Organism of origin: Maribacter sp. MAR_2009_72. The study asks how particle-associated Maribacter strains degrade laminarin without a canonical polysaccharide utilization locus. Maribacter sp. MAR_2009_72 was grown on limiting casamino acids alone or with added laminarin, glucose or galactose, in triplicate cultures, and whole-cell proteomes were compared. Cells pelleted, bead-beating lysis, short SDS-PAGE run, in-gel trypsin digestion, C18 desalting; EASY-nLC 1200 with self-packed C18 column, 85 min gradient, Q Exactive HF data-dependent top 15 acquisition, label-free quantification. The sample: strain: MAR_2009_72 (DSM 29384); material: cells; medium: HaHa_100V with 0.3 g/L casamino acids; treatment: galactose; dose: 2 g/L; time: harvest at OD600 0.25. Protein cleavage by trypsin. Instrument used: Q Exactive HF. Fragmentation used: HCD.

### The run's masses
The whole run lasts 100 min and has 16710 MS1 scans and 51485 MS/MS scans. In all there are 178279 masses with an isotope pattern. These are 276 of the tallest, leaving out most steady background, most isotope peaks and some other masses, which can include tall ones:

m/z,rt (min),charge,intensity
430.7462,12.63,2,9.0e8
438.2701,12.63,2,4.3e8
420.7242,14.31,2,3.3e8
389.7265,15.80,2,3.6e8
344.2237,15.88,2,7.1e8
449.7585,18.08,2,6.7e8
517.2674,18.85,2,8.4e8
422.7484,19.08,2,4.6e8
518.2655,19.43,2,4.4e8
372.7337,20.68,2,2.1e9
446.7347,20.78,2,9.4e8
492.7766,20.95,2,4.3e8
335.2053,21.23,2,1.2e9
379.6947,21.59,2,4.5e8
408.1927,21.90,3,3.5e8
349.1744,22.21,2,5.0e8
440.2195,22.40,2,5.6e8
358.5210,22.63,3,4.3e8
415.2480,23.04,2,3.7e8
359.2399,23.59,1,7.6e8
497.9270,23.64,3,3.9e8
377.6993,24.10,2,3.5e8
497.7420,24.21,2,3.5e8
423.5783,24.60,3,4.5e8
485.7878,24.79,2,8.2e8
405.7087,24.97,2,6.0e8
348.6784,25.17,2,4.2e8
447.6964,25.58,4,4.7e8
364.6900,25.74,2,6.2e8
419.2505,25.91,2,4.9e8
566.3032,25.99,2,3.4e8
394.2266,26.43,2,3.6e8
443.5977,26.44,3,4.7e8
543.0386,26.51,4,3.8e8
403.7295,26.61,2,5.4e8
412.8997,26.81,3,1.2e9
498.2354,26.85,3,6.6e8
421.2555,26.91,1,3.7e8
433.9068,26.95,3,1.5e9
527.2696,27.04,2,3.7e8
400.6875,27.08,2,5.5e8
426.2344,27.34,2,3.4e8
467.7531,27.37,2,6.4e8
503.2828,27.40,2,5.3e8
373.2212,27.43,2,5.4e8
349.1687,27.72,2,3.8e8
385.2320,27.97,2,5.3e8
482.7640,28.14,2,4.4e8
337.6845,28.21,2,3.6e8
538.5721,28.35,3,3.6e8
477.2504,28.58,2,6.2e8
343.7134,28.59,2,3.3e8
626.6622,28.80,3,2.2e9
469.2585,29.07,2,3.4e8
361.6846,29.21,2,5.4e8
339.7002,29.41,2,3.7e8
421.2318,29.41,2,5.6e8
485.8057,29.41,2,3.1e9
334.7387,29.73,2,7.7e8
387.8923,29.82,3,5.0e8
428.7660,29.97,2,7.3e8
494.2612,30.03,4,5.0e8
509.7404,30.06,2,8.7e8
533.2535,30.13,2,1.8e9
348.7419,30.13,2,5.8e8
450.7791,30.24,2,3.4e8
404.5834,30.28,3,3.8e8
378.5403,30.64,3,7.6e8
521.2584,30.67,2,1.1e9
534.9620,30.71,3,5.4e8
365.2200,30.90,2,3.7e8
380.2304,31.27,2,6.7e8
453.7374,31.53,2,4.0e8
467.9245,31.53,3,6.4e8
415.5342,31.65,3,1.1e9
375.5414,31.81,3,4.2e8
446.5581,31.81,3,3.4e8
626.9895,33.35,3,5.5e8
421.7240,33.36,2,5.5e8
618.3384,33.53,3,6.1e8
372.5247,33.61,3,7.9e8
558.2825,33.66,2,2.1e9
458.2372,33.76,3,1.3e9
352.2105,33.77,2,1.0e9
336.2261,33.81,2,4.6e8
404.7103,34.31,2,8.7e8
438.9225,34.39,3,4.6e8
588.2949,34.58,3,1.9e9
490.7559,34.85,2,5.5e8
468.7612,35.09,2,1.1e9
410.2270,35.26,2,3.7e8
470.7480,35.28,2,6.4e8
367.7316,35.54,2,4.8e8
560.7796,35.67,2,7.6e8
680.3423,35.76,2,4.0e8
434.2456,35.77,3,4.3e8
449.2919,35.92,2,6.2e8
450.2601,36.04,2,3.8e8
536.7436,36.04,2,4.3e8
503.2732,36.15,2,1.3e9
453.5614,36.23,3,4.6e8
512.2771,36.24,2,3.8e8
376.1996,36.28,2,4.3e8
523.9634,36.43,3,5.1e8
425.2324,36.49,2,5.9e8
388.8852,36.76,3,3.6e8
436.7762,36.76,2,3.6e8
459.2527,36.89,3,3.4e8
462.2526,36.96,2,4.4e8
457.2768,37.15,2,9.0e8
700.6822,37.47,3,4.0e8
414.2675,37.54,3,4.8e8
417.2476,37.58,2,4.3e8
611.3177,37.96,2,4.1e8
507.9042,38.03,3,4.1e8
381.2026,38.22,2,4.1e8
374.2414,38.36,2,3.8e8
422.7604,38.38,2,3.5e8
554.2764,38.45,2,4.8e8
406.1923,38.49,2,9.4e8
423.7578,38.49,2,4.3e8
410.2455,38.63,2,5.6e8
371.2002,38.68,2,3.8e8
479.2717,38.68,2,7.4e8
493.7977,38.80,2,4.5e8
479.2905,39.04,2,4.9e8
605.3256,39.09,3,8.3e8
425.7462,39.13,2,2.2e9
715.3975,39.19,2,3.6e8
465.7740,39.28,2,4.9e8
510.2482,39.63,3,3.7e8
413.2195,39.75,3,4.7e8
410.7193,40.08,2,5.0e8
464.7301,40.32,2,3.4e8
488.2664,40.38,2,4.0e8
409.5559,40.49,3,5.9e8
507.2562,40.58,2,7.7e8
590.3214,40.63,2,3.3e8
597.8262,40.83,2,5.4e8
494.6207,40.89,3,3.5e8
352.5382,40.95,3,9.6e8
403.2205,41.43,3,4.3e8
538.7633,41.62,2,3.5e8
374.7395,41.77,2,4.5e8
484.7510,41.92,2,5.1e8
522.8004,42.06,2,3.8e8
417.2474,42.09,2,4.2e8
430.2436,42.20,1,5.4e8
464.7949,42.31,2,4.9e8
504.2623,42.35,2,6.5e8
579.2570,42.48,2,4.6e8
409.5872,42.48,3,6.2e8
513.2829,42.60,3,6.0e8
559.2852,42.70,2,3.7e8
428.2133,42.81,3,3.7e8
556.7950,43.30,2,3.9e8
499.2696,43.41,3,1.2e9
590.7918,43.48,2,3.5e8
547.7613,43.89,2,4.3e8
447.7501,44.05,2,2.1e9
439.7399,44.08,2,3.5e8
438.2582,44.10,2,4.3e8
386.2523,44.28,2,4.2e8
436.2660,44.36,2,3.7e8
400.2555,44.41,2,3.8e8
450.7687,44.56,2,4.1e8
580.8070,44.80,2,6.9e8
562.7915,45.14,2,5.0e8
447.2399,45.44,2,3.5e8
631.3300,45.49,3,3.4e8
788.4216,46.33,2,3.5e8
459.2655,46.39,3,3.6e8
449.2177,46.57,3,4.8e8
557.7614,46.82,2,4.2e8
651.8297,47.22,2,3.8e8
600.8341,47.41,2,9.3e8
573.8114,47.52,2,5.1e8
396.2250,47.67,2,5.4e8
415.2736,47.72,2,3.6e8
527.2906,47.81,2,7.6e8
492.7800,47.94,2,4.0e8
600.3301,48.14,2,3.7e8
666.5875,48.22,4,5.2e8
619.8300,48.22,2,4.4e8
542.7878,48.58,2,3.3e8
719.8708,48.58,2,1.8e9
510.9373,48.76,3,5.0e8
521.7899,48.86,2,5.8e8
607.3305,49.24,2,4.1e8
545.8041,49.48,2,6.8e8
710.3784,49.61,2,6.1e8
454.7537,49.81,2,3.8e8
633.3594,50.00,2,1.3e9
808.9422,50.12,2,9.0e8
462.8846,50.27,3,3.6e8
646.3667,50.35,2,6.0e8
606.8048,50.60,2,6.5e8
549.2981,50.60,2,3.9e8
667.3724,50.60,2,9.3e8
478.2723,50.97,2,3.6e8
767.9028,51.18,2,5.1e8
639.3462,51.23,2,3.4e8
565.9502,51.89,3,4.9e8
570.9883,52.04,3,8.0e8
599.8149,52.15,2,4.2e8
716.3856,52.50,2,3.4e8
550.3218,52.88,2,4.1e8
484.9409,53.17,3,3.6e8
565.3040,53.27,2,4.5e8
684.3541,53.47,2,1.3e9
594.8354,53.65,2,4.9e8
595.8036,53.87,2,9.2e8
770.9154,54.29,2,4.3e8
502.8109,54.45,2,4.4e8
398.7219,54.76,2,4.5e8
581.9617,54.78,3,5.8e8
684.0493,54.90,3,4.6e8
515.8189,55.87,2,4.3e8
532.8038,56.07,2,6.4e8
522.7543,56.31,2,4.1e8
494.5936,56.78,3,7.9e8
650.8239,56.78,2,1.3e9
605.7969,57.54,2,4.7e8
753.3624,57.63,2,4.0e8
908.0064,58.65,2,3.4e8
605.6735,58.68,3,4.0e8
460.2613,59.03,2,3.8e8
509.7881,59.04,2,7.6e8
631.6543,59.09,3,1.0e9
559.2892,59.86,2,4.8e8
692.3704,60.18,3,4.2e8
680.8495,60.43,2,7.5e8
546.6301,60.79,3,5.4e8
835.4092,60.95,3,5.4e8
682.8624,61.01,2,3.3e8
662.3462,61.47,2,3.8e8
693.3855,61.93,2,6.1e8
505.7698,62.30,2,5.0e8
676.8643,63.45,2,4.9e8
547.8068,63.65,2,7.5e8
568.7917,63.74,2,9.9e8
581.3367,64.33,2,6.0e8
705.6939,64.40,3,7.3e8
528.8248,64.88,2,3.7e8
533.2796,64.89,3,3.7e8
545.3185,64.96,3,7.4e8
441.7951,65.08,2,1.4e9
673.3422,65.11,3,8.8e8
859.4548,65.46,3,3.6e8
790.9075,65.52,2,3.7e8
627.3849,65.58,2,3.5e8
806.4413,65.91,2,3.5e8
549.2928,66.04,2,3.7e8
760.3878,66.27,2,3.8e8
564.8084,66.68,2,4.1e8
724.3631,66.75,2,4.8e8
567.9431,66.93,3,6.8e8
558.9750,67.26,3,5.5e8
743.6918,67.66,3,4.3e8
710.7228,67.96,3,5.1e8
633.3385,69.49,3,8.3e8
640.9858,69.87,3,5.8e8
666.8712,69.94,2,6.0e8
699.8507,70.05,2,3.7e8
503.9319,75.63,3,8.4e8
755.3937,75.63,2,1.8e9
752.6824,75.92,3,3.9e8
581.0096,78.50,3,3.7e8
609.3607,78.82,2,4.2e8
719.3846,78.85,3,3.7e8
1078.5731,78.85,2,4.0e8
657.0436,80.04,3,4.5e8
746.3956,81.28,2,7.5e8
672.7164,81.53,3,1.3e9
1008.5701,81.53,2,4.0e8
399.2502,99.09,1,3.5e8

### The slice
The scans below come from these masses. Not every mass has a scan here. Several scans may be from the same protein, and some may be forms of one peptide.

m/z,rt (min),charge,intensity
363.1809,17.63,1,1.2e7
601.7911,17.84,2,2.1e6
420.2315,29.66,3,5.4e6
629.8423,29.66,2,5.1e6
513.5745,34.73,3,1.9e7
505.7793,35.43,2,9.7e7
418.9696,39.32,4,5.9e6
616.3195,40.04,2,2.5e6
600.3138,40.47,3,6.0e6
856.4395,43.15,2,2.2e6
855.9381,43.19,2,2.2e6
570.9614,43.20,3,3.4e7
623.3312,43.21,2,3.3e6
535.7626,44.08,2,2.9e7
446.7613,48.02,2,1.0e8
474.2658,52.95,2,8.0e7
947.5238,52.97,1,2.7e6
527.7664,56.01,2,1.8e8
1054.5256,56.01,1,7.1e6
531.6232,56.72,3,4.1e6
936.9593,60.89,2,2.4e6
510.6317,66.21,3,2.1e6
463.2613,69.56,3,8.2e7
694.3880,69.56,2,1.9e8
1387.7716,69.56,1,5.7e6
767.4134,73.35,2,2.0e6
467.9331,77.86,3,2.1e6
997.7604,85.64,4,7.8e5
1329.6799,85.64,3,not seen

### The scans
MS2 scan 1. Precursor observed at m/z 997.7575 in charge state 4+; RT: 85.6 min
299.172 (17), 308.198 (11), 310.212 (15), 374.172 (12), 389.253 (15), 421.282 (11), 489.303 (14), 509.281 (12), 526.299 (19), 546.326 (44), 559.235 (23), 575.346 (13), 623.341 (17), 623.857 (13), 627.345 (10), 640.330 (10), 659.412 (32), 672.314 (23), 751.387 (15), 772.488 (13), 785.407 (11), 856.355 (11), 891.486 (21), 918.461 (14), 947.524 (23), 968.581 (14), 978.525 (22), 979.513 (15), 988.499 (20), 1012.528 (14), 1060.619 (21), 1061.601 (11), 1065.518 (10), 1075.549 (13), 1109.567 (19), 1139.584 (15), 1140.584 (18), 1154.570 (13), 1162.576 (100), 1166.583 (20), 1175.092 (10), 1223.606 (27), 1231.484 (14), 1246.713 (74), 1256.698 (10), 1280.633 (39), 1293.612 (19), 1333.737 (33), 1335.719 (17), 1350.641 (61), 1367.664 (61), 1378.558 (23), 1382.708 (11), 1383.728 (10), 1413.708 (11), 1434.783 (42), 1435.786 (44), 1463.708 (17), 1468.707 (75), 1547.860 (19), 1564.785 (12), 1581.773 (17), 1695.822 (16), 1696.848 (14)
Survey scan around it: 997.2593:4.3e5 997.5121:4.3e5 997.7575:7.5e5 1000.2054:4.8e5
Identified fragments:
308.198: internal PPL
310.212: internal PVL
374.172: b3-H2O
421.282: internal PPLL
489.303: y4
546.326: y5
623.341: internal PPLLSD
623.857: y11++
659.412: y6
772.488: y7
1231.484: b10
1246.713: y11
1333.737: y12
1378.558: b11
1434.783: y13
1435.786: y13 M+1
1547.860: y14
Top candidate: YDISTFEMEDFPPLLSDAGPVLITSPFETLLGTQIK at M+3 (confidence 90%)

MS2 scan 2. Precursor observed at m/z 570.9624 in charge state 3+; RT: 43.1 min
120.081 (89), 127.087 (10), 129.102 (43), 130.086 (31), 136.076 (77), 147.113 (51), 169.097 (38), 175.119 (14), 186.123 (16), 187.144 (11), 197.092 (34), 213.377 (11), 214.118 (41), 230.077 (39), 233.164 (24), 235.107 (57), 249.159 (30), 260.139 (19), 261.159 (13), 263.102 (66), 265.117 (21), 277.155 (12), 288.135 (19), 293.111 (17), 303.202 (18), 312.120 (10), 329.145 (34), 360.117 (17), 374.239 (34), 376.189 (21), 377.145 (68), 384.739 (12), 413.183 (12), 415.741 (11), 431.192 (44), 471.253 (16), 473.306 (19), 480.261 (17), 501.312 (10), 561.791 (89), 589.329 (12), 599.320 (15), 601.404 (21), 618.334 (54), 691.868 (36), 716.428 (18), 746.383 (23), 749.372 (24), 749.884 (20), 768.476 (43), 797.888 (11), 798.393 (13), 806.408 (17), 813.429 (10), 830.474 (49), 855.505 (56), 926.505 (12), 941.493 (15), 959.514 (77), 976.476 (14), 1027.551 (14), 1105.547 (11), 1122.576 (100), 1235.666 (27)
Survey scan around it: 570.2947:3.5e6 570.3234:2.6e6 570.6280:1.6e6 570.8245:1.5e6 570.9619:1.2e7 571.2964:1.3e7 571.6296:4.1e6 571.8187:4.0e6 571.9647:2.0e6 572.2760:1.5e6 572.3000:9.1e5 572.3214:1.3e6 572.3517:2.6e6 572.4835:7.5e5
Identified fragments:
120.081: immonium F
129.102: y1-H2O
130.086: y1-NH3
136.076: immonium Y
147.113: y1
186.123: a2
197.092: b2-NH3
214.118: b2
230.077: internal ND
233.164: internal FL-CO
235.107: internal DF-CO
249.159: internal LY-CO
261.159: internal FL
263.102: internal DF
265.117: internal YE-CO
277.155: internal LY
293.111: internal YE
303.202: y3
312.120: b3-NH3
329.145: b3
374.239: y4
376.189: internal DFL
377.145: internal NDF
415.741: y8++
471.253: y9-H2O++
473.306: y5
480.261: y9++
561.791: y10++
601.404: y6
618.334: y11++
691.868: y12++
716.428: y7
797.888: y14-NH3++
798.393: y14-NH3++ M+1
806.408: y14++
830.474: y8
959.514: y9
1105.547: y10-NH3
1122.576: y10
1235.666: y11
Top candidate: VNDFLYENDKVAGVK (confidence 99%)

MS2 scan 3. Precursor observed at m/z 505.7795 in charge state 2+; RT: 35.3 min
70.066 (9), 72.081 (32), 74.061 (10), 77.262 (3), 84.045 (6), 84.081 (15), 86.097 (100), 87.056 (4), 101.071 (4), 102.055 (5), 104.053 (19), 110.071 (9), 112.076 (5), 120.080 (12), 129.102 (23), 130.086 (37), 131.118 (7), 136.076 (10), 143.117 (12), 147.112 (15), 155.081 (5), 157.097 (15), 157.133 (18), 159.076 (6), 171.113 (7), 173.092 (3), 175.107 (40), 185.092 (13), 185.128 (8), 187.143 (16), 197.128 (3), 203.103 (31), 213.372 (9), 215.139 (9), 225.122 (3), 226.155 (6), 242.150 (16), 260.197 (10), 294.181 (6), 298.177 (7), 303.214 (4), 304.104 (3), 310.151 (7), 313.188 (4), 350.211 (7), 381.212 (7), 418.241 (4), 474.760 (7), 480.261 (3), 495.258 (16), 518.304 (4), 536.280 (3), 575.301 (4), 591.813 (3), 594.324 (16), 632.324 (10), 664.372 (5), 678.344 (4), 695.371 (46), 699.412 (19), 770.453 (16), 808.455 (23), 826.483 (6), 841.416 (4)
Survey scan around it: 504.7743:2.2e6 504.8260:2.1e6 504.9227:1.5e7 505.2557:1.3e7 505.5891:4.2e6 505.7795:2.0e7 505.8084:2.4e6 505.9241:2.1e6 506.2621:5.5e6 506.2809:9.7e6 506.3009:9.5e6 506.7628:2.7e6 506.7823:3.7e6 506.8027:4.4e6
Identified fragments:
72.081: immonium V
74.061: a1
84.081: immonium K-NH3
86.097: immonium L/I
87.056: immonium N
120.080: immonium F
129.102: y1-H2O
130.086: y1-NH3
147.112: y1
175.107: a2
185.092: b2-H2O
187.143: internal TI-CO
197.128: internal TI-H2O
203.103: b2
215.139: internal TI
294.181: y2
298.177: b3-H2O
381.212: y3
495.258: y4
594.324: y5
678.344: y6-NH3
695.371: y6
808.455: y7
Top candidate: TTITVNSFK (confidence 99%)
Source protein: Outer membrane lipoprotein-sorting protein (SAMN05192545_1797, A0ABY0UHB4, Maribacter dokdonensis)

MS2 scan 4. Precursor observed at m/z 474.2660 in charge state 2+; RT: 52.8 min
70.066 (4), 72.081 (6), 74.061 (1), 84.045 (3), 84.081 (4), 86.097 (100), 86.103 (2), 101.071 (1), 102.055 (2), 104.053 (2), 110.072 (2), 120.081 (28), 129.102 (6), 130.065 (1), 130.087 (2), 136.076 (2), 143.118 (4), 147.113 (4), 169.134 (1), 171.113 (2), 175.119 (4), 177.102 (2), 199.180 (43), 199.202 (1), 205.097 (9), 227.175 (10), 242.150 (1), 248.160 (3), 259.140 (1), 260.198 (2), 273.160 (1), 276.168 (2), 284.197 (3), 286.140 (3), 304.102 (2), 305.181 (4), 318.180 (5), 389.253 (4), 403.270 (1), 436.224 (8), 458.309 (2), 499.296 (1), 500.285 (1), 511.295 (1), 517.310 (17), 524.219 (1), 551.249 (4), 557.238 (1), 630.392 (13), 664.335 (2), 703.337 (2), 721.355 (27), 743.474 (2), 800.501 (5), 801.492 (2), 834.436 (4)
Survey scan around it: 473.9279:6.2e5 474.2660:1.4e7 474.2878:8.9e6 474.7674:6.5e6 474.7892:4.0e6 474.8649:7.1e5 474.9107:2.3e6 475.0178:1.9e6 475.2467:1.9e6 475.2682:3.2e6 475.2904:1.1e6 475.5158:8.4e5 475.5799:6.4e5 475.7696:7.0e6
Identified fragments:
74.061: immonium T
84.081: immonium K-NH3
86.097: immonium L/I
104.053: immonium M
129.102: y1-H2O
130.087: y1-NH3
143.118: internal LG-CO
147.113: y1
171.113: internal LG
199.180: a2
227.175: b2
248.160: y2
284.197: b3
286.140: internal GID
305.181: y3
436.224: y4
551.249: y5
664.335: y6
721.355: y7
834.436: y8
Top candidate: LLGIDMGTK (confidence 99%)
Source protein: Outer membrane lipoprotein-sorting protein (SAMN05192545_1797, A0ABY0UHB4, Maribacter dokdonensis)
Probable co-eluting peptide: FGLIQITR (2+, m/z 474.29): y1 175.119, b2 205.097, y2 276.168, b3 318.180, y3 389.253, y4 517.310, y5 630.392, y6 743.474, y7 800.501

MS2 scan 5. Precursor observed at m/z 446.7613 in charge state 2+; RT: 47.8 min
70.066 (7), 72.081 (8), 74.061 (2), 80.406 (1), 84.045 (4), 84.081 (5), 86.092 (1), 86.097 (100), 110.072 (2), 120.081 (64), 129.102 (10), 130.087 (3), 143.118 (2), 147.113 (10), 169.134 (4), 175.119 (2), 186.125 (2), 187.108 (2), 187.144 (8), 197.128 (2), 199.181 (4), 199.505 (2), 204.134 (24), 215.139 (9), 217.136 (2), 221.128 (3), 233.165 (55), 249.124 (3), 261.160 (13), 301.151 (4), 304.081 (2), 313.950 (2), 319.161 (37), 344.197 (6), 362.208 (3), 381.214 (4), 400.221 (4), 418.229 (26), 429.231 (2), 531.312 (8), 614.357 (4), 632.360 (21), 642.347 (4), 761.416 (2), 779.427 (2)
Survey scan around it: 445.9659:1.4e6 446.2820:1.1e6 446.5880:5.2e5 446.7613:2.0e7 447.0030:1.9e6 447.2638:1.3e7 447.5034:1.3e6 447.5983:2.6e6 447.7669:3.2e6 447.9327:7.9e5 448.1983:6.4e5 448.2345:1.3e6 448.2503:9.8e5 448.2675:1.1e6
Identified fragments:
74.061: immonium T
84.045: immonium E-H2O
84.081: immonium K-NH3
86.097: immonium L/I
120.081: immonium F
129.102: y1-H2O
130.087: y1-NH3
147.113: y1
221.128: internal FT-CO
233.165: a2
249.124: internal FT
261.160: b2
344.197: b3-H2O
362.208: b3
381.214: y7-H2O++
531.312: y5
614.357: y6-H2O
632.360: y6
761.416: y7-H2O
779.427: y7
Top candidate: LFTAALEK (confidence 70%)

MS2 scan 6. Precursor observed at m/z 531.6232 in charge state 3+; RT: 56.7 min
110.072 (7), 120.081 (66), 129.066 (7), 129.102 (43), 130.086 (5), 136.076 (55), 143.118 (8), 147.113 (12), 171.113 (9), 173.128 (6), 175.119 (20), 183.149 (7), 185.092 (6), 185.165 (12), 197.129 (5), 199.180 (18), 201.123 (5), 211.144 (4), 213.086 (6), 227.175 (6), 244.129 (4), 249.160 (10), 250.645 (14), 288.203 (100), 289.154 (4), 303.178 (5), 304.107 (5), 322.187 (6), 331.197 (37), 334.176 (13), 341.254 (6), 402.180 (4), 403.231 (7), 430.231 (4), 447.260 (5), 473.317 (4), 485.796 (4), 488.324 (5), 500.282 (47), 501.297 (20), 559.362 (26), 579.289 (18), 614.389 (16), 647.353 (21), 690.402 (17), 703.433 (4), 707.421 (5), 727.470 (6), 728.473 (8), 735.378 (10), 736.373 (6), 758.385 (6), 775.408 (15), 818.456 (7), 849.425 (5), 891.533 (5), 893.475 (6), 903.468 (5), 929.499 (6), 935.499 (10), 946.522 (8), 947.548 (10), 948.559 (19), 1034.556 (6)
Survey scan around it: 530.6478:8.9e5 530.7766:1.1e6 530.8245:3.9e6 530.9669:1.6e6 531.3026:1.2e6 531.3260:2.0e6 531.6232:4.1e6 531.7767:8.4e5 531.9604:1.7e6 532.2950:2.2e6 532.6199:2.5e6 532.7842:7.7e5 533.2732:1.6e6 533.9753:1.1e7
Identified fragments:
120.081: immonium F
175.119: y1
185.092: internal PD-CO
211.144: b2-NH3
213.086: internal PD
250.645: y4++
288.203: y2
341.254: b3
403.231: y3
488.324: b4
500.282: y4
559.362: b5
647.353: y5
690.402: b6
758.385: y6-NH3
775.408: y6
818.456: b7
903.468: y7
929.499: b8-NH3
946.522: b8
Top candidate: KVLFAMQQFPDIR (confidence 99%)
Probable co-eluting peptide: IGYLLGLPSK (2+, m/z 530.83): y1 147.113, b2 171.113, y3 331.197, b3 334.176, b4 447.260, y6 614.389, y7 727.470

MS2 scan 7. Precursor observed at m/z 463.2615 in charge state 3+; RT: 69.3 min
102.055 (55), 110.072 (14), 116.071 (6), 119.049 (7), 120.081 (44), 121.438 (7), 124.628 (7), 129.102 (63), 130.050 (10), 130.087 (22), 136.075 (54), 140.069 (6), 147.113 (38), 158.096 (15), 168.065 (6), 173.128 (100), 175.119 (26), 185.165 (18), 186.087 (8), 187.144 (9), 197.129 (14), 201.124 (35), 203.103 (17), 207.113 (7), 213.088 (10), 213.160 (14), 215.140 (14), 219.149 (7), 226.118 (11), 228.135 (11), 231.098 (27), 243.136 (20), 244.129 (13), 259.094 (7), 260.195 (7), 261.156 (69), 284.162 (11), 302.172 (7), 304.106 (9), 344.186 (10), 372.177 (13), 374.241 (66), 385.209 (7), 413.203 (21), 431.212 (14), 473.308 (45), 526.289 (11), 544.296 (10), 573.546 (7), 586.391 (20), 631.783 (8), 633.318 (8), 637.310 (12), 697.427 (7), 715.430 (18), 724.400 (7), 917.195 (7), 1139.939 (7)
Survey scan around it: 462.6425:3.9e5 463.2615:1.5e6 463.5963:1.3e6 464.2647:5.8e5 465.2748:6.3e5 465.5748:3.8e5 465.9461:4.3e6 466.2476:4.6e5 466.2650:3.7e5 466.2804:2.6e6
Identified fragments:
102.055: immonium E
129.102: y1-H2O
130.087: y1-NH3
147.113: y1
173.128: a2
185.165: internal LV-CO
187.144: internal LT-CO
197.129: internal LT-H2O
201.124: b2
203.103: internal TE-CO
213.088: internal TE-H2O
213.160: internal LV
215.140: internal LT
228.135: internal IN
231.098: internal TE
243.136: internal EL
244.129: y2-NH3
259.094: internal EE
261.156: y2
284.162: b3-H2O
302.172: b3
372.177: internal ELE
374.241: y3
413.203: b4-H2O
431.212: b4
473.308: y4
526.289: b5-H2O
544.296: b5
586.391: y5
697.427: y6-H2O
715.430: y6
Top candidate: SLTELEELVINK (confidence 99%)
Source protein: DNA-directed RNA polymerase subunit alpha (rpoA, A0A1H4NC79, Maribacter dokdonensis)

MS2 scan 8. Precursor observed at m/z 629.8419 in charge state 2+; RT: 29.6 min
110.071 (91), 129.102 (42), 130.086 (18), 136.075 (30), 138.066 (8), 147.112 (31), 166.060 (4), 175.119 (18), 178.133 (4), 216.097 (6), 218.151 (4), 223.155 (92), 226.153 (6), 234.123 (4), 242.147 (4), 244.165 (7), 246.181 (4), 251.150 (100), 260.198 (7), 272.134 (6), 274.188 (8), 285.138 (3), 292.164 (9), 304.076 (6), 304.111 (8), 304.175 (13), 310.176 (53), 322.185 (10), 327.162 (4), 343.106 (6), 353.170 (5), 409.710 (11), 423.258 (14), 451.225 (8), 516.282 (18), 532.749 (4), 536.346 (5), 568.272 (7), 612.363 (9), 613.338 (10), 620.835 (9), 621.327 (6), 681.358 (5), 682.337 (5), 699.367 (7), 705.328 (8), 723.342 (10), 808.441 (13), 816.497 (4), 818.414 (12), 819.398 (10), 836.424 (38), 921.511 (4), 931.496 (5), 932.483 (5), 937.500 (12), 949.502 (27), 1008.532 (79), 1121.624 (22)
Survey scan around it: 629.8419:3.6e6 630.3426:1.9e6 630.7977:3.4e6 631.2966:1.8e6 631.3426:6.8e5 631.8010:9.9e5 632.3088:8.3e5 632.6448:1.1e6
Identified fragments:
110.071: immonium H
129.102: y1-H2O
130.086: y1-NH3
136.075: immonium Y
147.112: y1
223.155: a2
251.150: b2
292.164: y2-H2O
304.175: b3-H2O
310.176: y2
322.185: b3
353.170: b7-H2O++
409.710: b8-H2O++
423.258: y3
451.225: b4
536.346: y4
620.835: precursor-H2O++
621.327: precursor-NH3++
705.328: b7-H2O
723.342: b7
808.441: y7
818.414: b8-H2O
819.398: b8-NH3
836.424: b8
921.511: a9
931.496: b9-H2O
932.483: b9-NH3
937.500: y8
949.502: b9
1008.532: y9
1121.624: y10
Top candidate: HLAENGTLIYK (confidence 99%)

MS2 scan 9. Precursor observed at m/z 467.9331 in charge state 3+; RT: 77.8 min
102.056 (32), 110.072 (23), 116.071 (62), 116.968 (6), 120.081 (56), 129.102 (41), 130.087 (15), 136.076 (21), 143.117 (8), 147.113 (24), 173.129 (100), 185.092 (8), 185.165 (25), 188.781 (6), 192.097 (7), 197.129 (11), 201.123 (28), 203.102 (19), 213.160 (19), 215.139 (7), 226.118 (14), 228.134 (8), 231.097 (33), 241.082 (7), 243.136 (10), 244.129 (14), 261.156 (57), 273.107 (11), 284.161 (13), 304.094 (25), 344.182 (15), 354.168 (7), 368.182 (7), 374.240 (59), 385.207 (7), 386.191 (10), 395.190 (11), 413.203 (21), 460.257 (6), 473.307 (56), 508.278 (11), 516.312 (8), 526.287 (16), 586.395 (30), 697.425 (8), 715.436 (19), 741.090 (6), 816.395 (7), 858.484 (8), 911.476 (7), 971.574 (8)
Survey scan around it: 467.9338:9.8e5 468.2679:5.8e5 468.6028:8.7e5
Compared with scan 7, this peptide measures about 14.01 Da heavier. The peaks in common include scan 7's b2, y1, y2, y3, y4, y5 and y6.
Identified fragments:
102.056: immonium E
129.102: y1-H2O
130.087: y1-NH3
147.113: y1
173.129: a2
185.165: internal LV-CO
197.129: internal LT-H2O
201.123: b2
203.102: internal TE-CO
213.160: internal LV
215.139: internal LT
228.134: internal IN
231.097: internal TE
243.136: internal EL
244.129: y2-NH3
261.156: y2
273.107: internal E[+14.0157]E
284.161: b3-H2O
344.182: internal LTE
368.182: internal ELE[+14.0157]-H2O
374.240: y3
386.191: internal ELE[+14.0157]
413.203: b4-H2O
473.307: y4
526.287: b5-H2O
586.395: y5
697.425: y6-H2O
715.436: y6
816.395: b7
858.484: y7
911.476: b8-H2O
971.574: y8
Top candidate: SLTELE[+14.0157]ELVINK (confidence 90%)
Source protein: DNA-directed RNA polymerase subunit alpha (rpoA, A0A1H4NC79, Maribacter dokdonensis)

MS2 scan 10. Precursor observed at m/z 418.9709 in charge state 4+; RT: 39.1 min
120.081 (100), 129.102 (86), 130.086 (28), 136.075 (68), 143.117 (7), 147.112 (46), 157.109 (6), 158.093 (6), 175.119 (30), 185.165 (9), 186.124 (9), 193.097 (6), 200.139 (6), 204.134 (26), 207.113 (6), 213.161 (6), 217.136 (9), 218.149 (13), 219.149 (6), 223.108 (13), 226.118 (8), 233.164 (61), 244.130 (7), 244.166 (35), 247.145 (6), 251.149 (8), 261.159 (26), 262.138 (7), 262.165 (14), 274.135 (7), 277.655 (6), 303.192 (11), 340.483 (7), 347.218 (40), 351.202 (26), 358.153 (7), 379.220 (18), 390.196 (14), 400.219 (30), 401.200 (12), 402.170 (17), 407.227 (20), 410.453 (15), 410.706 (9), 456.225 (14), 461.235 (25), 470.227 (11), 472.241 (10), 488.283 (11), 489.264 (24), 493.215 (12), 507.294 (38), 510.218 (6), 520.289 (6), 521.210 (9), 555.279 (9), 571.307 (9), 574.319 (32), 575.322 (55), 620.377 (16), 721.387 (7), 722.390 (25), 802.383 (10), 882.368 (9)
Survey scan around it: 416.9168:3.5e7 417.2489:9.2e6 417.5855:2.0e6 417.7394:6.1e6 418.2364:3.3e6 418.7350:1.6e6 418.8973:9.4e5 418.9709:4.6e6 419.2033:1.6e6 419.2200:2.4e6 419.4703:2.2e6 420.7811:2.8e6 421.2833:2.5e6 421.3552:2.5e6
Identified fragments:
120.081: immonium F
129.102: y1-H2O
130.086: y1-NH3
136.075: immonium Y
147.112: y1
186.124: y2-H2O
204.134: y2
351.202: y3
358.153: internal GYH
379.220: y7++
489.264: y9++
507.294: y5
620.377: y6
Top candidate: NPDRNVGYHLGVFGK (confidence 99%)

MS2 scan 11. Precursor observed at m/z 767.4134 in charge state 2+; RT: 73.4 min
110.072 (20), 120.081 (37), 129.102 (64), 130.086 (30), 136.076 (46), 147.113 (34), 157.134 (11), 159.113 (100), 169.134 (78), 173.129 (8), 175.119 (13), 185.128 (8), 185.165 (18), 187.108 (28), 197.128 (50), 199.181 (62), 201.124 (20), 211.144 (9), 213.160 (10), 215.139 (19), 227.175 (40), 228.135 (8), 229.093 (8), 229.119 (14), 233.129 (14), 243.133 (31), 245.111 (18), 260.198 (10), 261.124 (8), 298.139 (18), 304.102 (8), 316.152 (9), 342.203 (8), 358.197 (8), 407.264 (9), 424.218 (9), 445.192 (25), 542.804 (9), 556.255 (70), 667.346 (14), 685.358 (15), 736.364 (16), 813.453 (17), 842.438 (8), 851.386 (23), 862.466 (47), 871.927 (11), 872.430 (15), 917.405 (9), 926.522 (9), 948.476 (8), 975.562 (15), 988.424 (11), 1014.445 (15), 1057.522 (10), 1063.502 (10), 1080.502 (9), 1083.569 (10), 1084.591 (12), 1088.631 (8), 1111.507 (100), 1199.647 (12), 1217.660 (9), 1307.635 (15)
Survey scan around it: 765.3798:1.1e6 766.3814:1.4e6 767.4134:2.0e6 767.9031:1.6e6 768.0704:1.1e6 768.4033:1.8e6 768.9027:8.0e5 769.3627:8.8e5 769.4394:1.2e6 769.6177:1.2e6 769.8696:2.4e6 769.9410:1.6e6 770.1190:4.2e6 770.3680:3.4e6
Identified fragments:
129.102: y1-H2O
130.086: y1-NH3
136.076: immonium Y
147.113: y1
298.139: b3-H2O
316.152: b3
424.218: y3
445.192: b4
862.466: y7
975.562: y8
1088.631: y9
Top candidate: DSIEIIPVLEYNK at M+1 (confidence 98%)

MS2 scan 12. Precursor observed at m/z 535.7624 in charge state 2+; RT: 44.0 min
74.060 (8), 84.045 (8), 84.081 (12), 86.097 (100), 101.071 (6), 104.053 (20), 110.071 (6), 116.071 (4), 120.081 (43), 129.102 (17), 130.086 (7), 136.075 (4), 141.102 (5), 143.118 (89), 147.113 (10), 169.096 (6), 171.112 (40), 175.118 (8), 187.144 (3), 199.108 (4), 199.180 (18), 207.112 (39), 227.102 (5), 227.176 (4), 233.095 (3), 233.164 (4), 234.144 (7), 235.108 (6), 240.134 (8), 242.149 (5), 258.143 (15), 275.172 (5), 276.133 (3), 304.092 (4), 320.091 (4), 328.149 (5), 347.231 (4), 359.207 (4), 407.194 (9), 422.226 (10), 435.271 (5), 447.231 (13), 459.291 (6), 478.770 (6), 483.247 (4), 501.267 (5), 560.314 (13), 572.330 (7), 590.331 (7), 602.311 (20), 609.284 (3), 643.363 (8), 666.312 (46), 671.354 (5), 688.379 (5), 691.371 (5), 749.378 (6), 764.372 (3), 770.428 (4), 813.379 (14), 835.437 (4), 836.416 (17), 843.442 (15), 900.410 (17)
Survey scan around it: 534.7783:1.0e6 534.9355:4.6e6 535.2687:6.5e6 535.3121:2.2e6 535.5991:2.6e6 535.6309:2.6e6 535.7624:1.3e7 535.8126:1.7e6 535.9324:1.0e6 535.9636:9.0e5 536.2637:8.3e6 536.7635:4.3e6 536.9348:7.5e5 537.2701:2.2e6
Identified fragments:
84.081: immonium K-NH3
86.097: immonium L/I
104.053: immonium M
120.081: immonium F
129.102: y1-H2O
130.086: y1-NH3
143.118: a2
147.113: y1
171.112: b2
207.112: internal SF-CO
234.144: y2
235.108: internal SF
240.134: b3-H2O
258.143: b3
320.091: internal GM[+15.9949]D
347.231: y3
407.194: y7++
602.311: y6-CH4SO
609.284: y5
666.312: y6
749.378: y7-CH4SO
813.379: y7
836.416: y8-CH4SO
900.410: y8
Top candidate: GLSFGM[+15.9949]DLSK (confidence 99%)
Source protein: DNA-directed RNA polymerase subunit alpha (rpoA, A0A1H4NC79, Maribacter dokdonensis)
Probable co-eluting peptide: AVKDSGIVFQIGSQR (3+, m/z 535.63): y1 175.118, y4 447.231, b5 501.267, y5 560.314, y7 835.437

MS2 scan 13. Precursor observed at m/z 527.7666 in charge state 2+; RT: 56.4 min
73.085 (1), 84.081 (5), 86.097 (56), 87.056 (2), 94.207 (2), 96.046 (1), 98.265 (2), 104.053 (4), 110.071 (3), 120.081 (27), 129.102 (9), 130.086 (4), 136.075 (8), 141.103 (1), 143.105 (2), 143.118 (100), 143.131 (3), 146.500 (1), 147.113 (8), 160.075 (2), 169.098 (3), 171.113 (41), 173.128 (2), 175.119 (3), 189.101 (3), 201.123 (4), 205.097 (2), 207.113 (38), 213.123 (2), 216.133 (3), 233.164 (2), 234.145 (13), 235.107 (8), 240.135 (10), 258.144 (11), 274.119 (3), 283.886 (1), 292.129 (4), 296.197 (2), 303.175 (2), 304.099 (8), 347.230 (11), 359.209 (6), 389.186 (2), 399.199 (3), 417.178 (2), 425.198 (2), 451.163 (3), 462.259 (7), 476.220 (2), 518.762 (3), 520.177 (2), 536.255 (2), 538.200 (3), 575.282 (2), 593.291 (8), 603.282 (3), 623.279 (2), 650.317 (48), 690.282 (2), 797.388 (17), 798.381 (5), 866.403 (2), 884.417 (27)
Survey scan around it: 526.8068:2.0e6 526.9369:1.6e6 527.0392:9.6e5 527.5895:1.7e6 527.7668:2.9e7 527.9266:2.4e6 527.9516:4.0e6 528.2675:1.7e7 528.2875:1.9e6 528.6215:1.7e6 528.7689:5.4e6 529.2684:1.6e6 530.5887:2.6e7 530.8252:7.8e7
Against scan 12, the neutral mass is about 15.99 Da lighter. Shared peaks include scan 12's b2, b3, y1, y2 and y3. Moved by the same mass, divided by the ion's charge: scan 12's y5 to 593.291, y6 to 650.317, y7 to 797.388, y7++ to 399.199, y8 to 884.417.
Identified fragments:
84.081: immonium K-NH3
86.097: immonium L/I
104.053: immonium M
120.081: immonium F
129.102: y1-H2O
130.086: y1-NH3
143.118: a2
147.113: y1
171.113: b2
173.128: internal LS-CO
201.123: internal LS
205.097: internal FG
207.113: internal SF-CO
216.133: y2-H2O
234.145: y2
235.107: internal SF
240.135: b3-H2O
258.144: b3
274.119: internal SFG-H2O
292.129: internal SFG
304.099: internal GMD
347.230: y3
399.199: y7++
417.178: internal GMDL
451.163: internal FGMD
462.259: y4
518.762: precursor-H2O++
575.282: y5-H2O
593.291: y5
650.317: y6
690.282: b7-H2O
797.388: y7
866.403: y8-H2O
884.417: y8
Top candidate: GLSFGMDLSK (confidence 99%)
Source protein: DNA-directed RNA polymerase subunit alpha (rpoA, A0A1H4NC79, Maribacter dokdonensis)

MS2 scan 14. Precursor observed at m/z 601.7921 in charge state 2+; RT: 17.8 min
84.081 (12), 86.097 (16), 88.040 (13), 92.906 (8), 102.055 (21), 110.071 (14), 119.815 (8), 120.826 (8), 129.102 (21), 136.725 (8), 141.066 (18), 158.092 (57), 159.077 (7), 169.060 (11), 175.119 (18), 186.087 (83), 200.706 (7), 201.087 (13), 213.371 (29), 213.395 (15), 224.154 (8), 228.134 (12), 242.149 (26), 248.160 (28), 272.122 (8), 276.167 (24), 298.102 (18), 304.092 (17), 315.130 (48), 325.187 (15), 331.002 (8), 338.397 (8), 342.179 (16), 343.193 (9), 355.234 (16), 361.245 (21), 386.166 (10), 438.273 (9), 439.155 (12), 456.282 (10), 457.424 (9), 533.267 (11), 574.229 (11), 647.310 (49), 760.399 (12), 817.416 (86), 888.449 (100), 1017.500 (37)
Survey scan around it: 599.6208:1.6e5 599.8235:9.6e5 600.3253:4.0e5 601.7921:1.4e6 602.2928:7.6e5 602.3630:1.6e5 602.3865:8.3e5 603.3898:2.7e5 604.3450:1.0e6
Identified fragments:
86.097: immonium L/I
102.055: immonium E
158.092: a2
169.060: b2-NH3
175.119: y1
186.087: b2
201.087: internal AE
228.134: internal IN
242.149: internal AGI
272.122: internal AEA
276.167: y2
298.102: b3-NH3
315.130: b3
386.166: b4
533.267: y4
647.310: y5
760.399: y6
817.416: y7
888.449: y8
1017.500: y9
Top candidate: NAEAGINQETR (confidence 99%)
Source protein: Outer membrane lipoprotein-sorting protein (SAMN05192545_1797, A0ABY0UHB4, Maribacter dokdonensis)

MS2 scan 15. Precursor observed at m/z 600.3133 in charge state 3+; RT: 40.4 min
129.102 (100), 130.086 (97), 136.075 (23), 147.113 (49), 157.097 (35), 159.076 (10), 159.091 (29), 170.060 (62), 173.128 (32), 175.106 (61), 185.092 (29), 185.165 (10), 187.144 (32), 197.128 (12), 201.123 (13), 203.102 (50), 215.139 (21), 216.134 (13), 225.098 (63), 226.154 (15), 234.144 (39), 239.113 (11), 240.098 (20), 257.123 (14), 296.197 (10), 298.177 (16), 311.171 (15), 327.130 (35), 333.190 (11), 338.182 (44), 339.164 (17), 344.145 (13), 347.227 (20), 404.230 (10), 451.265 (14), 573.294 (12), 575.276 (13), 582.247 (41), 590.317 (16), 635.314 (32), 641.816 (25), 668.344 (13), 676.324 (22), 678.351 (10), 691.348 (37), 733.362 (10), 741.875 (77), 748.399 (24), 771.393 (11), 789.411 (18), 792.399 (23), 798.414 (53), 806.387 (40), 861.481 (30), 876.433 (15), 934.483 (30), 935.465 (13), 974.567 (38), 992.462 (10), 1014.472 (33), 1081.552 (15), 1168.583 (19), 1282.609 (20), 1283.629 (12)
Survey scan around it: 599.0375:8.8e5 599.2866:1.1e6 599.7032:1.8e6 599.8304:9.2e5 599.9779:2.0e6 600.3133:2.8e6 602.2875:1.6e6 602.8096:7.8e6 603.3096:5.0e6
Identified fragments:
129.102: y1-H2O
130.086: y1-NH3
147.113: y1
173.128: internal TV-CO
175.106: a2
185.092: b2-H2O
187.144: internal TI-CO
197.128: internal TI-H2O
201.123: internal TV
203.102: b2
215.139: internal TI
216.134: y2-H2O
234.144: y2
298.177: b3-H2O
347.227: y3
590.317: y5
641.816: y11++
691.348: y12++
733.362: y13-NH3++
741.875: y13++
789.411: y14-H2O++
798.414: y14++
806.387: y7
934.483: y8
1081.552: y9
1168.583: y10
Top candidate: TTITVNSFKTDQDLSK at M+1 (confidence 99%)
Source protein: Outer membrane lipoprotein-sorting protein (SAMN05192545_1797, A0ABY0UHB4, Maribacter dokdonensis)

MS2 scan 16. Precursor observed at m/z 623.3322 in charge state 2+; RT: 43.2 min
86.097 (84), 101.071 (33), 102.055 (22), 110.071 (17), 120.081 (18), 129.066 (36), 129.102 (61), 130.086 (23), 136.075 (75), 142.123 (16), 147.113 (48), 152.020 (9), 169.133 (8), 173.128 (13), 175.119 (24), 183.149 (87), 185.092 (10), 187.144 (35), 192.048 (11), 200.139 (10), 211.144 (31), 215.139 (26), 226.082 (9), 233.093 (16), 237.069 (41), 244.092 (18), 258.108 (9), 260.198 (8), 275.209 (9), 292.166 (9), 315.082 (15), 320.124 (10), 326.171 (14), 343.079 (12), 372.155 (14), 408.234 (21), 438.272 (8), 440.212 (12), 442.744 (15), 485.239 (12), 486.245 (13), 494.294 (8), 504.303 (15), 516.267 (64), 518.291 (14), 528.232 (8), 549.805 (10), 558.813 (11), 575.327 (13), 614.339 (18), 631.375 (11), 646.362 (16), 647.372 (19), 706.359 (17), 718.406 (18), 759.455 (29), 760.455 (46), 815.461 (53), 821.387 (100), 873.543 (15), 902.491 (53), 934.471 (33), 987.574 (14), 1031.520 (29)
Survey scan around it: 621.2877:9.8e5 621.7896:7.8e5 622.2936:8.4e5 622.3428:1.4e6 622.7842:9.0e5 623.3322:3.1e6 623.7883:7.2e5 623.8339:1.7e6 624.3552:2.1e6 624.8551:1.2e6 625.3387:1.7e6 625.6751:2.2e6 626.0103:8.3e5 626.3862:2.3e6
Identified fragments:
86.097: immonium L/I
129.102: y1-H2O
130.086: y1-NH3
147.113: y1
187.144: a2
215.139: b2
260.198: y2
326.171: internal PID
504.303: y4
516.267: y9++
528.232: internal PIDSD
706.359: y6
821.387: y7
934.471: y8
1031.520: y9
Top candidate: LTPIDSDTE[+14.0157]IK (confidence 85%)
Source protein: Outer membrane lipoprotein-sorting protein (SAMN05192545_1797, A0ABY0UHB4, Maribacter dokdonensis)

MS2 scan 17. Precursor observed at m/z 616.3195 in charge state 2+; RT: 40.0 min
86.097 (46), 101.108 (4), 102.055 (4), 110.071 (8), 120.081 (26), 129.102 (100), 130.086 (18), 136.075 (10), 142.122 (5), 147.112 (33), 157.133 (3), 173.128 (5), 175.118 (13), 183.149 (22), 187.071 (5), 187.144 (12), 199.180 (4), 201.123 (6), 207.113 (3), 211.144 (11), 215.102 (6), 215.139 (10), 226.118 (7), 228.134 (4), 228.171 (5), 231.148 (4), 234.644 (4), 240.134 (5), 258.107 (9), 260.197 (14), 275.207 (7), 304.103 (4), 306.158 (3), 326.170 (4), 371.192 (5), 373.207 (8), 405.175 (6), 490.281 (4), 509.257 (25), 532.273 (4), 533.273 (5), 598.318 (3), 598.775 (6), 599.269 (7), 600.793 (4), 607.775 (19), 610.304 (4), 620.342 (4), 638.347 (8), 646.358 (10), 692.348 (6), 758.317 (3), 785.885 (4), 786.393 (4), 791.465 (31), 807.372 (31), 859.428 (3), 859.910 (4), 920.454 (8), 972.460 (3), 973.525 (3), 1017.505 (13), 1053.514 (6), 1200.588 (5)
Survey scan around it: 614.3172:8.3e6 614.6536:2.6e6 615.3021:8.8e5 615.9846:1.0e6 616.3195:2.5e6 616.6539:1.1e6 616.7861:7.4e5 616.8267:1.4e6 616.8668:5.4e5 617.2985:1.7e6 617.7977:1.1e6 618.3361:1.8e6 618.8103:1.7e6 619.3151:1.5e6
Relative to scan 16, this peptide measures about 14.03 Da lighter. Shared peaks include scan 16's b2, y1 and y2. Shifted by that mass: scan 16's y4 to 490.281, y6 to 692.348, y7 to 807.372, y8 to 920.454, y9 to 1017.505.
Identified fragments:
86.097: immonium L/I
101.108: immonium K
102.055: immonium E
129.102: y1-H2O
130.086: y1-NH3
147.112: y1
187.144: a2
215.139: b2
260.197: y2
326.170: internal PID
490.281: y4
509.257: y9++
692.348: y6
807.372: y7
920.454: y8
1017.505: y9
Top candidate: LTPIDSDTEIK (confidence 90%)
Source protein: Outer membrane lipoprotein-sorting protein (SAMN05192545_1797, A0ABY0UHB4, Maribacter dokdonensis)

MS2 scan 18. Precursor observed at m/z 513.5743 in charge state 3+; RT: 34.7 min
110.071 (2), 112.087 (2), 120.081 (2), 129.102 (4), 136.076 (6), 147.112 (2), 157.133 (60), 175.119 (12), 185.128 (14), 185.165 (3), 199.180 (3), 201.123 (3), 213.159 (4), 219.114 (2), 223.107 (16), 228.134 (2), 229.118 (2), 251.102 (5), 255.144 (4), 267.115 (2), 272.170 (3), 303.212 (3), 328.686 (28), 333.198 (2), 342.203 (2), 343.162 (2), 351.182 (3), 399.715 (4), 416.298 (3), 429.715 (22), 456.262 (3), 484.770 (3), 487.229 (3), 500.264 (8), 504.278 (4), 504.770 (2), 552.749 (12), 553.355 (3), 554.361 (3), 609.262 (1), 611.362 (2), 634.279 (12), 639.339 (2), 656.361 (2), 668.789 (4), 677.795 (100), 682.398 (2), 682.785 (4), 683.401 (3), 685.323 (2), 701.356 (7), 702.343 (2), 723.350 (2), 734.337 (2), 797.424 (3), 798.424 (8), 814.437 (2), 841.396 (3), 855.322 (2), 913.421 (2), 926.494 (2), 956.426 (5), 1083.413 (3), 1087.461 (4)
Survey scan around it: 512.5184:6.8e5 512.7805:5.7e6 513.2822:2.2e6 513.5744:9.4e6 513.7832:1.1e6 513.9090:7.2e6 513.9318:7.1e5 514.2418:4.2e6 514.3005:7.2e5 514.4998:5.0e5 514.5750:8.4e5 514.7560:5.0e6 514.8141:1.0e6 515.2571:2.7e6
Identified fragments:
112.087: immonium R-NH3
136.076: immonium Y
157.133: a2
175.119: y1
185.128: b2
201.123: internal IS
223.107: internal SY-CO
251.102: internal SY
255.144: y2-NH3
272.170: y2
328.686: y5++
429.715: y7++
487.229: y8++
500.264: y4
552.749: y9++
634.279: b11++
639.339: y5-NH3
656.361: y5
668.789: y11-H2O++
677.795: y11++
734.337: y12++
841.396: y7-NH3
956.426: y8-NH3
1087.461: y9-NH3
Top candidate: AISYMDSDRPMPR (confidence 99%)

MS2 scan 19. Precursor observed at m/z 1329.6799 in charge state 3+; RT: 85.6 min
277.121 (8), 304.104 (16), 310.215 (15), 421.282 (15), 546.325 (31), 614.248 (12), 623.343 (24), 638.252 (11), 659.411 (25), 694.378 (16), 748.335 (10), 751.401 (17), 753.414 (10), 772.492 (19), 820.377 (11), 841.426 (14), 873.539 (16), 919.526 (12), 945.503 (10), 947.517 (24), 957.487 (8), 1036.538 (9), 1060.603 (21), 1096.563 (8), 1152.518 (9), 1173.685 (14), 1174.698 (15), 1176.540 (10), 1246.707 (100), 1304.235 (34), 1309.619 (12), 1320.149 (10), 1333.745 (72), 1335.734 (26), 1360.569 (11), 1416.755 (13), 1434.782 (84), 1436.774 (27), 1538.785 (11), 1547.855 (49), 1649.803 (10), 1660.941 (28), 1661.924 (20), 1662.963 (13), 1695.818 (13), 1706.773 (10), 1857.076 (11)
Identified fragments:
277.121: internal FE
310.215: internal PVL
421.282: internal PPLL
546.325: y5
623.343: internal PPLLSD
659.411: y6
772.492: y7
873.539: y8
1246.707: y11
1304.235: y25++
1333.745: y12
1416.755: y13-H2O
1434.782: y13
1547.855: y14
1660.941: y15
1857.076: y17
Top candidate: YDISTFEMEDFPPLLSDAGPVLITSPFETLLGTQIK at M+2 (confidence 90%)

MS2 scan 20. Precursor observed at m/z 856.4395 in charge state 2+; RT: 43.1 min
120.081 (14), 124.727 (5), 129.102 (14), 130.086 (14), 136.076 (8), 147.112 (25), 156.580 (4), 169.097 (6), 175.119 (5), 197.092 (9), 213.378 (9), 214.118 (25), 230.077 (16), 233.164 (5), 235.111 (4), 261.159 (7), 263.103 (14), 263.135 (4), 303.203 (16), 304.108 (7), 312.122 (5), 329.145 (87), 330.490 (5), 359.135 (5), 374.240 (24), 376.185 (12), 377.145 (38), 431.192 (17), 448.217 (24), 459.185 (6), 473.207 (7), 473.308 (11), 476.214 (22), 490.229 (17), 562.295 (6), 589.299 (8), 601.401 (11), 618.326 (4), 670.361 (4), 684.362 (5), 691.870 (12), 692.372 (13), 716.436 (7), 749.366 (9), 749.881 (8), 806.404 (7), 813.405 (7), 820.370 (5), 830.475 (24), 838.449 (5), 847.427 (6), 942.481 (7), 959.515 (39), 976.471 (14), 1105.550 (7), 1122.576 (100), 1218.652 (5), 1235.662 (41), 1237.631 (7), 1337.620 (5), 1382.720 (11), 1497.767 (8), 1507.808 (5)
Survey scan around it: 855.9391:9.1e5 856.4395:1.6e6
Identified fragments:
120.081: immonium F
129.102: y1-H2O
130.086: y1-NH3
136.076: immonium Y
147.112: y1
197.092: b2-NH3
214.118: b2
230.077: internal ND
233.164: internal FL-CO
261.159: internal FL
263.103: internal DF
303.203: y3
312.122: b3-NH3
329.145: b3
374.240: y4
376.185: internal DFL
377.145: internal NDF
448.217: a4
459.185: b4-NH3
473.308: y5
476.214: b4
490.229: internal NDFL
589.299: b5
601.401: y6
691.870: y12++
692.372: y12++ M+1
716.436: y7
806.404: y14++
830.475: y8
847.427: precursor-NH3++
942.481: y9-NH3
959.515: y9
1105.550: y10-NH3
1122.576: y10
1235.662: y11
1382.720: y12
1497.767: y13
Top candidate: VNDFLYENDKVAGVK at M+1 (confidence 99%)

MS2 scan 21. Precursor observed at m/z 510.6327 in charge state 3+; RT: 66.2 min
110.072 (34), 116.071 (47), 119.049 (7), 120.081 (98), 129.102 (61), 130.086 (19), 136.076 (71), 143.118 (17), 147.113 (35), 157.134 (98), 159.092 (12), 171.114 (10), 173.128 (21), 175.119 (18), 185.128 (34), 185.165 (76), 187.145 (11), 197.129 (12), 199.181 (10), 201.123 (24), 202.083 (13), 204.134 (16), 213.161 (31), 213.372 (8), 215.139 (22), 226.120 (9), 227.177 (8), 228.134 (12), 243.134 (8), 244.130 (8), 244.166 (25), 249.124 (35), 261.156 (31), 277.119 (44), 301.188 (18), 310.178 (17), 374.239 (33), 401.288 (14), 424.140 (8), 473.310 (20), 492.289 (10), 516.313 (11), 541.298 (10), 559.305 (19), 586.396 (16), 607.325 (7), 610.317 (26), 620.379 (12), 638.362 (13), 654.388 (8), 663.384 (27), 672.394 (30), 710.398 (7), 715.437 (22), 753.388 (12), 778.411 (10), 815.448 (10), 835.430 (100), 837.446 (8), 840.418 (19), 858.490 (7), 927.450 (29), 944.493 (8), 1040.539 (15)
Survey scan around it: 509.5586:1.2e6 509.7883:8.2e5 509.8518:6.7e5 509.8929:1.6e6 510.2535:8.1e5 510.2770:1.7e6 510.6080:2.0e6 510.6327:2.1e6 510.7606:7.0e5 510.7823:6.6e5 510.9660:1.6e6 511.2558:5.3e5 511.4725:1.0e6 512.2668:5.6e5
Compared with scan 9, this peptide measures about 128.10 Da heavier. The peaks in common include that scan's y1, y2, y3, y4, y5, y6 and y7. Moved by the same mass: scan 9's b7 to 944.493 (b8 here).
Identified fragments:
129.102: y1-H2O
130.086: y1-NH3
147.113: y1
244.130: y2-NH3
261.156: y2
374.239: y3
473.310: y4
541.298: b5-H2O
559.305: b5
586.396: y5
654.388: b6-H2O
672.394: b6
715.437: y6
815.448: b7
858.490: y7
927.450: b8-NH3
944.493: b8
1040.539: b9-NH3
Top candidate: KSLTELE[+14.0157]ELVINK (confidence 90%)
Source protein: DNA-directed RNA polymerase subunit alpha (rpoA, A0A1H4NC79, Maribacter dokdonensis)

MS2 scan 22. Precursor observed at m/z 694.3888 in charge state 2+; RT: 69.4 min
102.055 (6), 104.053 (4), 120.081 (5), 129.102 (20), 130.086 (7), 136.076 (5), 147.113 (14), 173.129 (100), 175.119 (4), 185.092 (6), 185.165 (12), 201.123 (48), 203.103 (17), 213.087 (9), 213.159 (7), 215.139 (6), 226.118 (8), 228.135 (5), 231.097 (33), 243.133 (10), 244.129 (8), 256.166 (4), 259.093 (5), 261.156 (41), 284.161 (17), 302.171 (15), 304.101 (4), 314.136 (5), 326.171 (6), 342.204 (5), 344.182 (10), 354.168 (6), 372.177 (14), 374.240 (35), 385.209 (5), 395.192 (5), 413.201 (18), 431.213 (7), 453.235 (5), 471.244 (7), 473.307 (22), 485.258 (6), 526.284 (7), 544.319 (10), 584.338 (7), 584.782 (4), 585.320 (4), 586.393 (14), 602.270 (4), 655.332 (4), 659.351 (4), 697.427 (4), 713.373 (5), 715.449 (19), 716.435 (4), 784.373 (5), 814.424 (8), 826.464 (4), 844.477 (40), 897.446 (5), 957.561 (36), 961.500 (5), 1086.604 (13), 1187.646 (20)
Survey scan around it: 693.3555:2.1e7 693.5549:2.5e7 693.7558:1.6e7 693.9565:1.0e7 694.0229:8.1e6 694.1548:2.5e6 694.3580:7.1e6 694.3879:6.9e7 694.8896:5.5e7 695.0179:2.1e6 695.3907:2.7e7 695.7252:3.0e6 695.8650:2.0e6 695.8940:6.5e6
Same neutral mass as scan 7, at another charge and at about the same time. Shared peaks include scan 7's b2, b3, b4, y1, y2, y3, y4 and y5.
Identified fragments:
102.055: immonium E
129.102: y1-H2O
130.086: y1-NH3
147.113: y1
173.129: a2
185.165: internal LV-CO
201.123: b2
203.103: internal TE-CO
213.087: internal TE-H2O
213.159: internal LV
215.139: internal LT
228.135: internal IN
231.097: internal TE
243.133: internal EL
244.129: y2-NH3
259.093: internal EE
261.156: y2
284.161: b3-H2O
302.171: b3
326.171: internal LTE-H2O
342.204: internal ELV
344.182: internal LTE
354.168: internal ELE-H2O
372.177: internal ELE
374.240: y3
413.201: b4-H2O
431.213: b4
471.244: internal EELV
473.307: y4
485.258: internal LEEL
526.284: b5-H2O
585.320: y10-H2O++
586.393: y5
655.332: b6-H2O
697.427: y6-H2O
784.373: b7-H2O
826.464: y7-H2O
844.477: y7
957.561: y8
1086.604: y9
1187.646: y10
Top candidate: SLTELEELVINK (confidence 99%)
Source protein: DNA-directed RNA polymerase subunit alpha (rpoA, A0A1H4NC79, Maribacter dokdonensis)

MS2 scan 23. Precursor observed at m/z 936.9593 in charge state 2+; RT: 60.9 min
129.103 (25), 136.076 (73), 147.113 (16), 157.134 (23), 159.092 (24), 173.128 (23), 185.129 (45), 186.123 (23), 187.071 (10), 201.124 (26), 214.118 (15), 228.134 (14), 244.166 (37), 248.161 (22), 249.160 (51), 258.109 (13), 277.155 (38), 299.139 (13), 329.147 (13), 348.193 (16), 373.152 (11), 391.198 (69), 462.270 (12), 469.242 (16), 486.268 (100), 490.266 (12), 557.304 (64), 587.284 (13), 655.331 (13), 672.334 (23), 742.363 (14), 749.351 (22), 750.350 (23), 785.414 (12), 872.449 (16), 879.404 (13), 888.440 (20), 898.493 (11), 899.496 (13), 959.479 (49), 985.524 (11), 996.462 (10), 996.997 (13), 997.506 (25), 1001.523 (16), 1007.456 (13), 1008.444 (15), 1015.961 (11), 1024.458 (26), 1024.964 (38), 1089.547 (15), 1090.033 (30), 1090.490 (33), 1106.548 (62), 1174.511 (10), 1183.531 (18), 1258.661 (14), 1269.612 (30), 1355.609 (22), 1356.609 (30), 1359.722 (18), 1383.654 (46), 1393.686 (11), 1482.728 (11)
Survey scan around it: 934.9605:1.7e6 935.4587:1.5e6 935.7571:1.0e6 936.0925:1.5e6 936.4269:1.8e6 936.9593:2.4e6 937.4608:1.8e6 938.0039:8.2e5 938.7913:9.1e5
Identified fragments:
129.103: y1-H2O
136.076: immonium Y
147.113: y1
173.128: internal SL-CO
186.123: internal NV-CO
187.071: internal DA
201.124: internal SL
214.118: internal NV
228.134: internal LN
249.160: a2
277.155: b2
391.198: b3
462.270: a4
469.242: y4-NH3
486.268: y4
490.266: b4
557.304: y5
587.284: b5-NH3
672.334: y6
750.350: b6-NH3
785.414: y7
872.449: y8
959.479: y9
1106.548: y10
1269.612: y11
1383.654: y12
1482.728: y13
Top candidate: YLNVNYFSSLDAPNQK (confidence 99%)

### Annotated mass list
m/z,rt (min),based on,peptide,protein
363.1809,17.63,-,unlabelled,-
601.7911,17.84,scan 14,NAEAGINQETR,Outer membrane lipoprotein-sorting protein (A0ABY0UHB4)
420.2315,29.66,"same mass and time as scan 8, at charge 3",HLAENGTLIYK,-
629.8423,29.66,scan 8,HLAENGTLIYK,-
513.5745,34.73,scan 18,AISYMDSDRPMPR,-
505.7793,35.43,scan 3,TTITVNSFK,Outer membrane lipoprotein-sorting protein (A0ABY0UHB4)
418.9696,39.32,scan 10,NPDRNVGYHLGVFGK,-
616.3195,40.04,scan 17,LTPIDSDTEIK,Outer membrane lipoprotein-sorting protein (A0ABY0UHB4)
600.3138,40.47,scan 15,TTITVNSFKTDQDLSK at M+1,Outer membrane lipoprotein-sorting protein (A0ABY0UHB4)
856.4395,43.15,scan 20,VNDFLYENDKVAGVK at M+1,-
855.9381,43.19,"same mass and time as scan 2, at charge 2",VNDFLYENDKVAGVK,-
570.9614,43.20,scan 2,VNDFLYENDKVAGVK,-
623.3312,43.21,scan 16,LTPIDSDTE[+14.0157]IK,Outer membrane lipoprotein-sorting protein (A0ABY0UHB4)
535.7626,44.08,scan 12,GLSFGM[+15.9949]DLSK,rpoA
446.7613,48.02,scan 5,LFTAALEK (uncertain),-
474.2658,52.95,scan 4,LLGIDMGTK,Outer membrane lipoprotein-sorting protein (A0ABY0UHB4)
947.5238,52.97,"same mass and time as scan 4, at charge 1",LLGIDMGTK,Outer membrane lipoprotein-sorting protein (A0ABY0UHB4)
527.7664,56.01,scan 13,GLSFGMDLSK,rpoA
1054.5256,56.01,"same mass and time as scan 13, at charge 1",GLSFGMDLSK,rpoA
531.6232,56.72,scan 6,KVLFAMQQFPDIR,-
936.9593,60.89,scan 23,YLNVNYFSSLDAPNQK,-
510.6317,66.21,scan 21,KSLTELE[+14.0157]ELVINK,rpoA
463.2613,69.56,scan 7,SLTELEELVINK,rpoA
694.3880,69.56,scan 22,SLTELEELVINK,rpoA
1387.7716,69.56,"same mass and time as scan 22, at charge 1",SLTELEELVINK,rpoA
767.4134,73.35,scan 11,DSIEIIPVLEYNK at M+1,-
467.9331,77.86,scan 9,SLTELE[+14.0157]ELVINK,rpoA
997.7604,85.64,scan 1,YDISTFEMEDFPPLLSDAGPVLITSPFETLLGTQIK at M+3,-
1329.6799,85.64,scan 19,YDISTFEMEDFPPLLSDAGPVLITSPFETLLGTQIK at M+2,-

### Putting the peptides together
- Scans 3, 4, 14, 15, 16 and 17: 5 peptides of Outer membrane lipoprotein-sorting protein (SAMN05192545_1797, A0ABY0UHB4, Maribacter dokdonensis). These scans cover residues 52-62, 143-153, 156-164 and 179-194 of its 214 residues.
- Scans 7, 9, 12, 13, 21 and 22: 3 peptides of DNA-directed RNA polymerase subunit alpha (rpoA, A0A1H4NC79, Maribacter dokdonensis). These scans cover residues 302-324 of its 330 residues.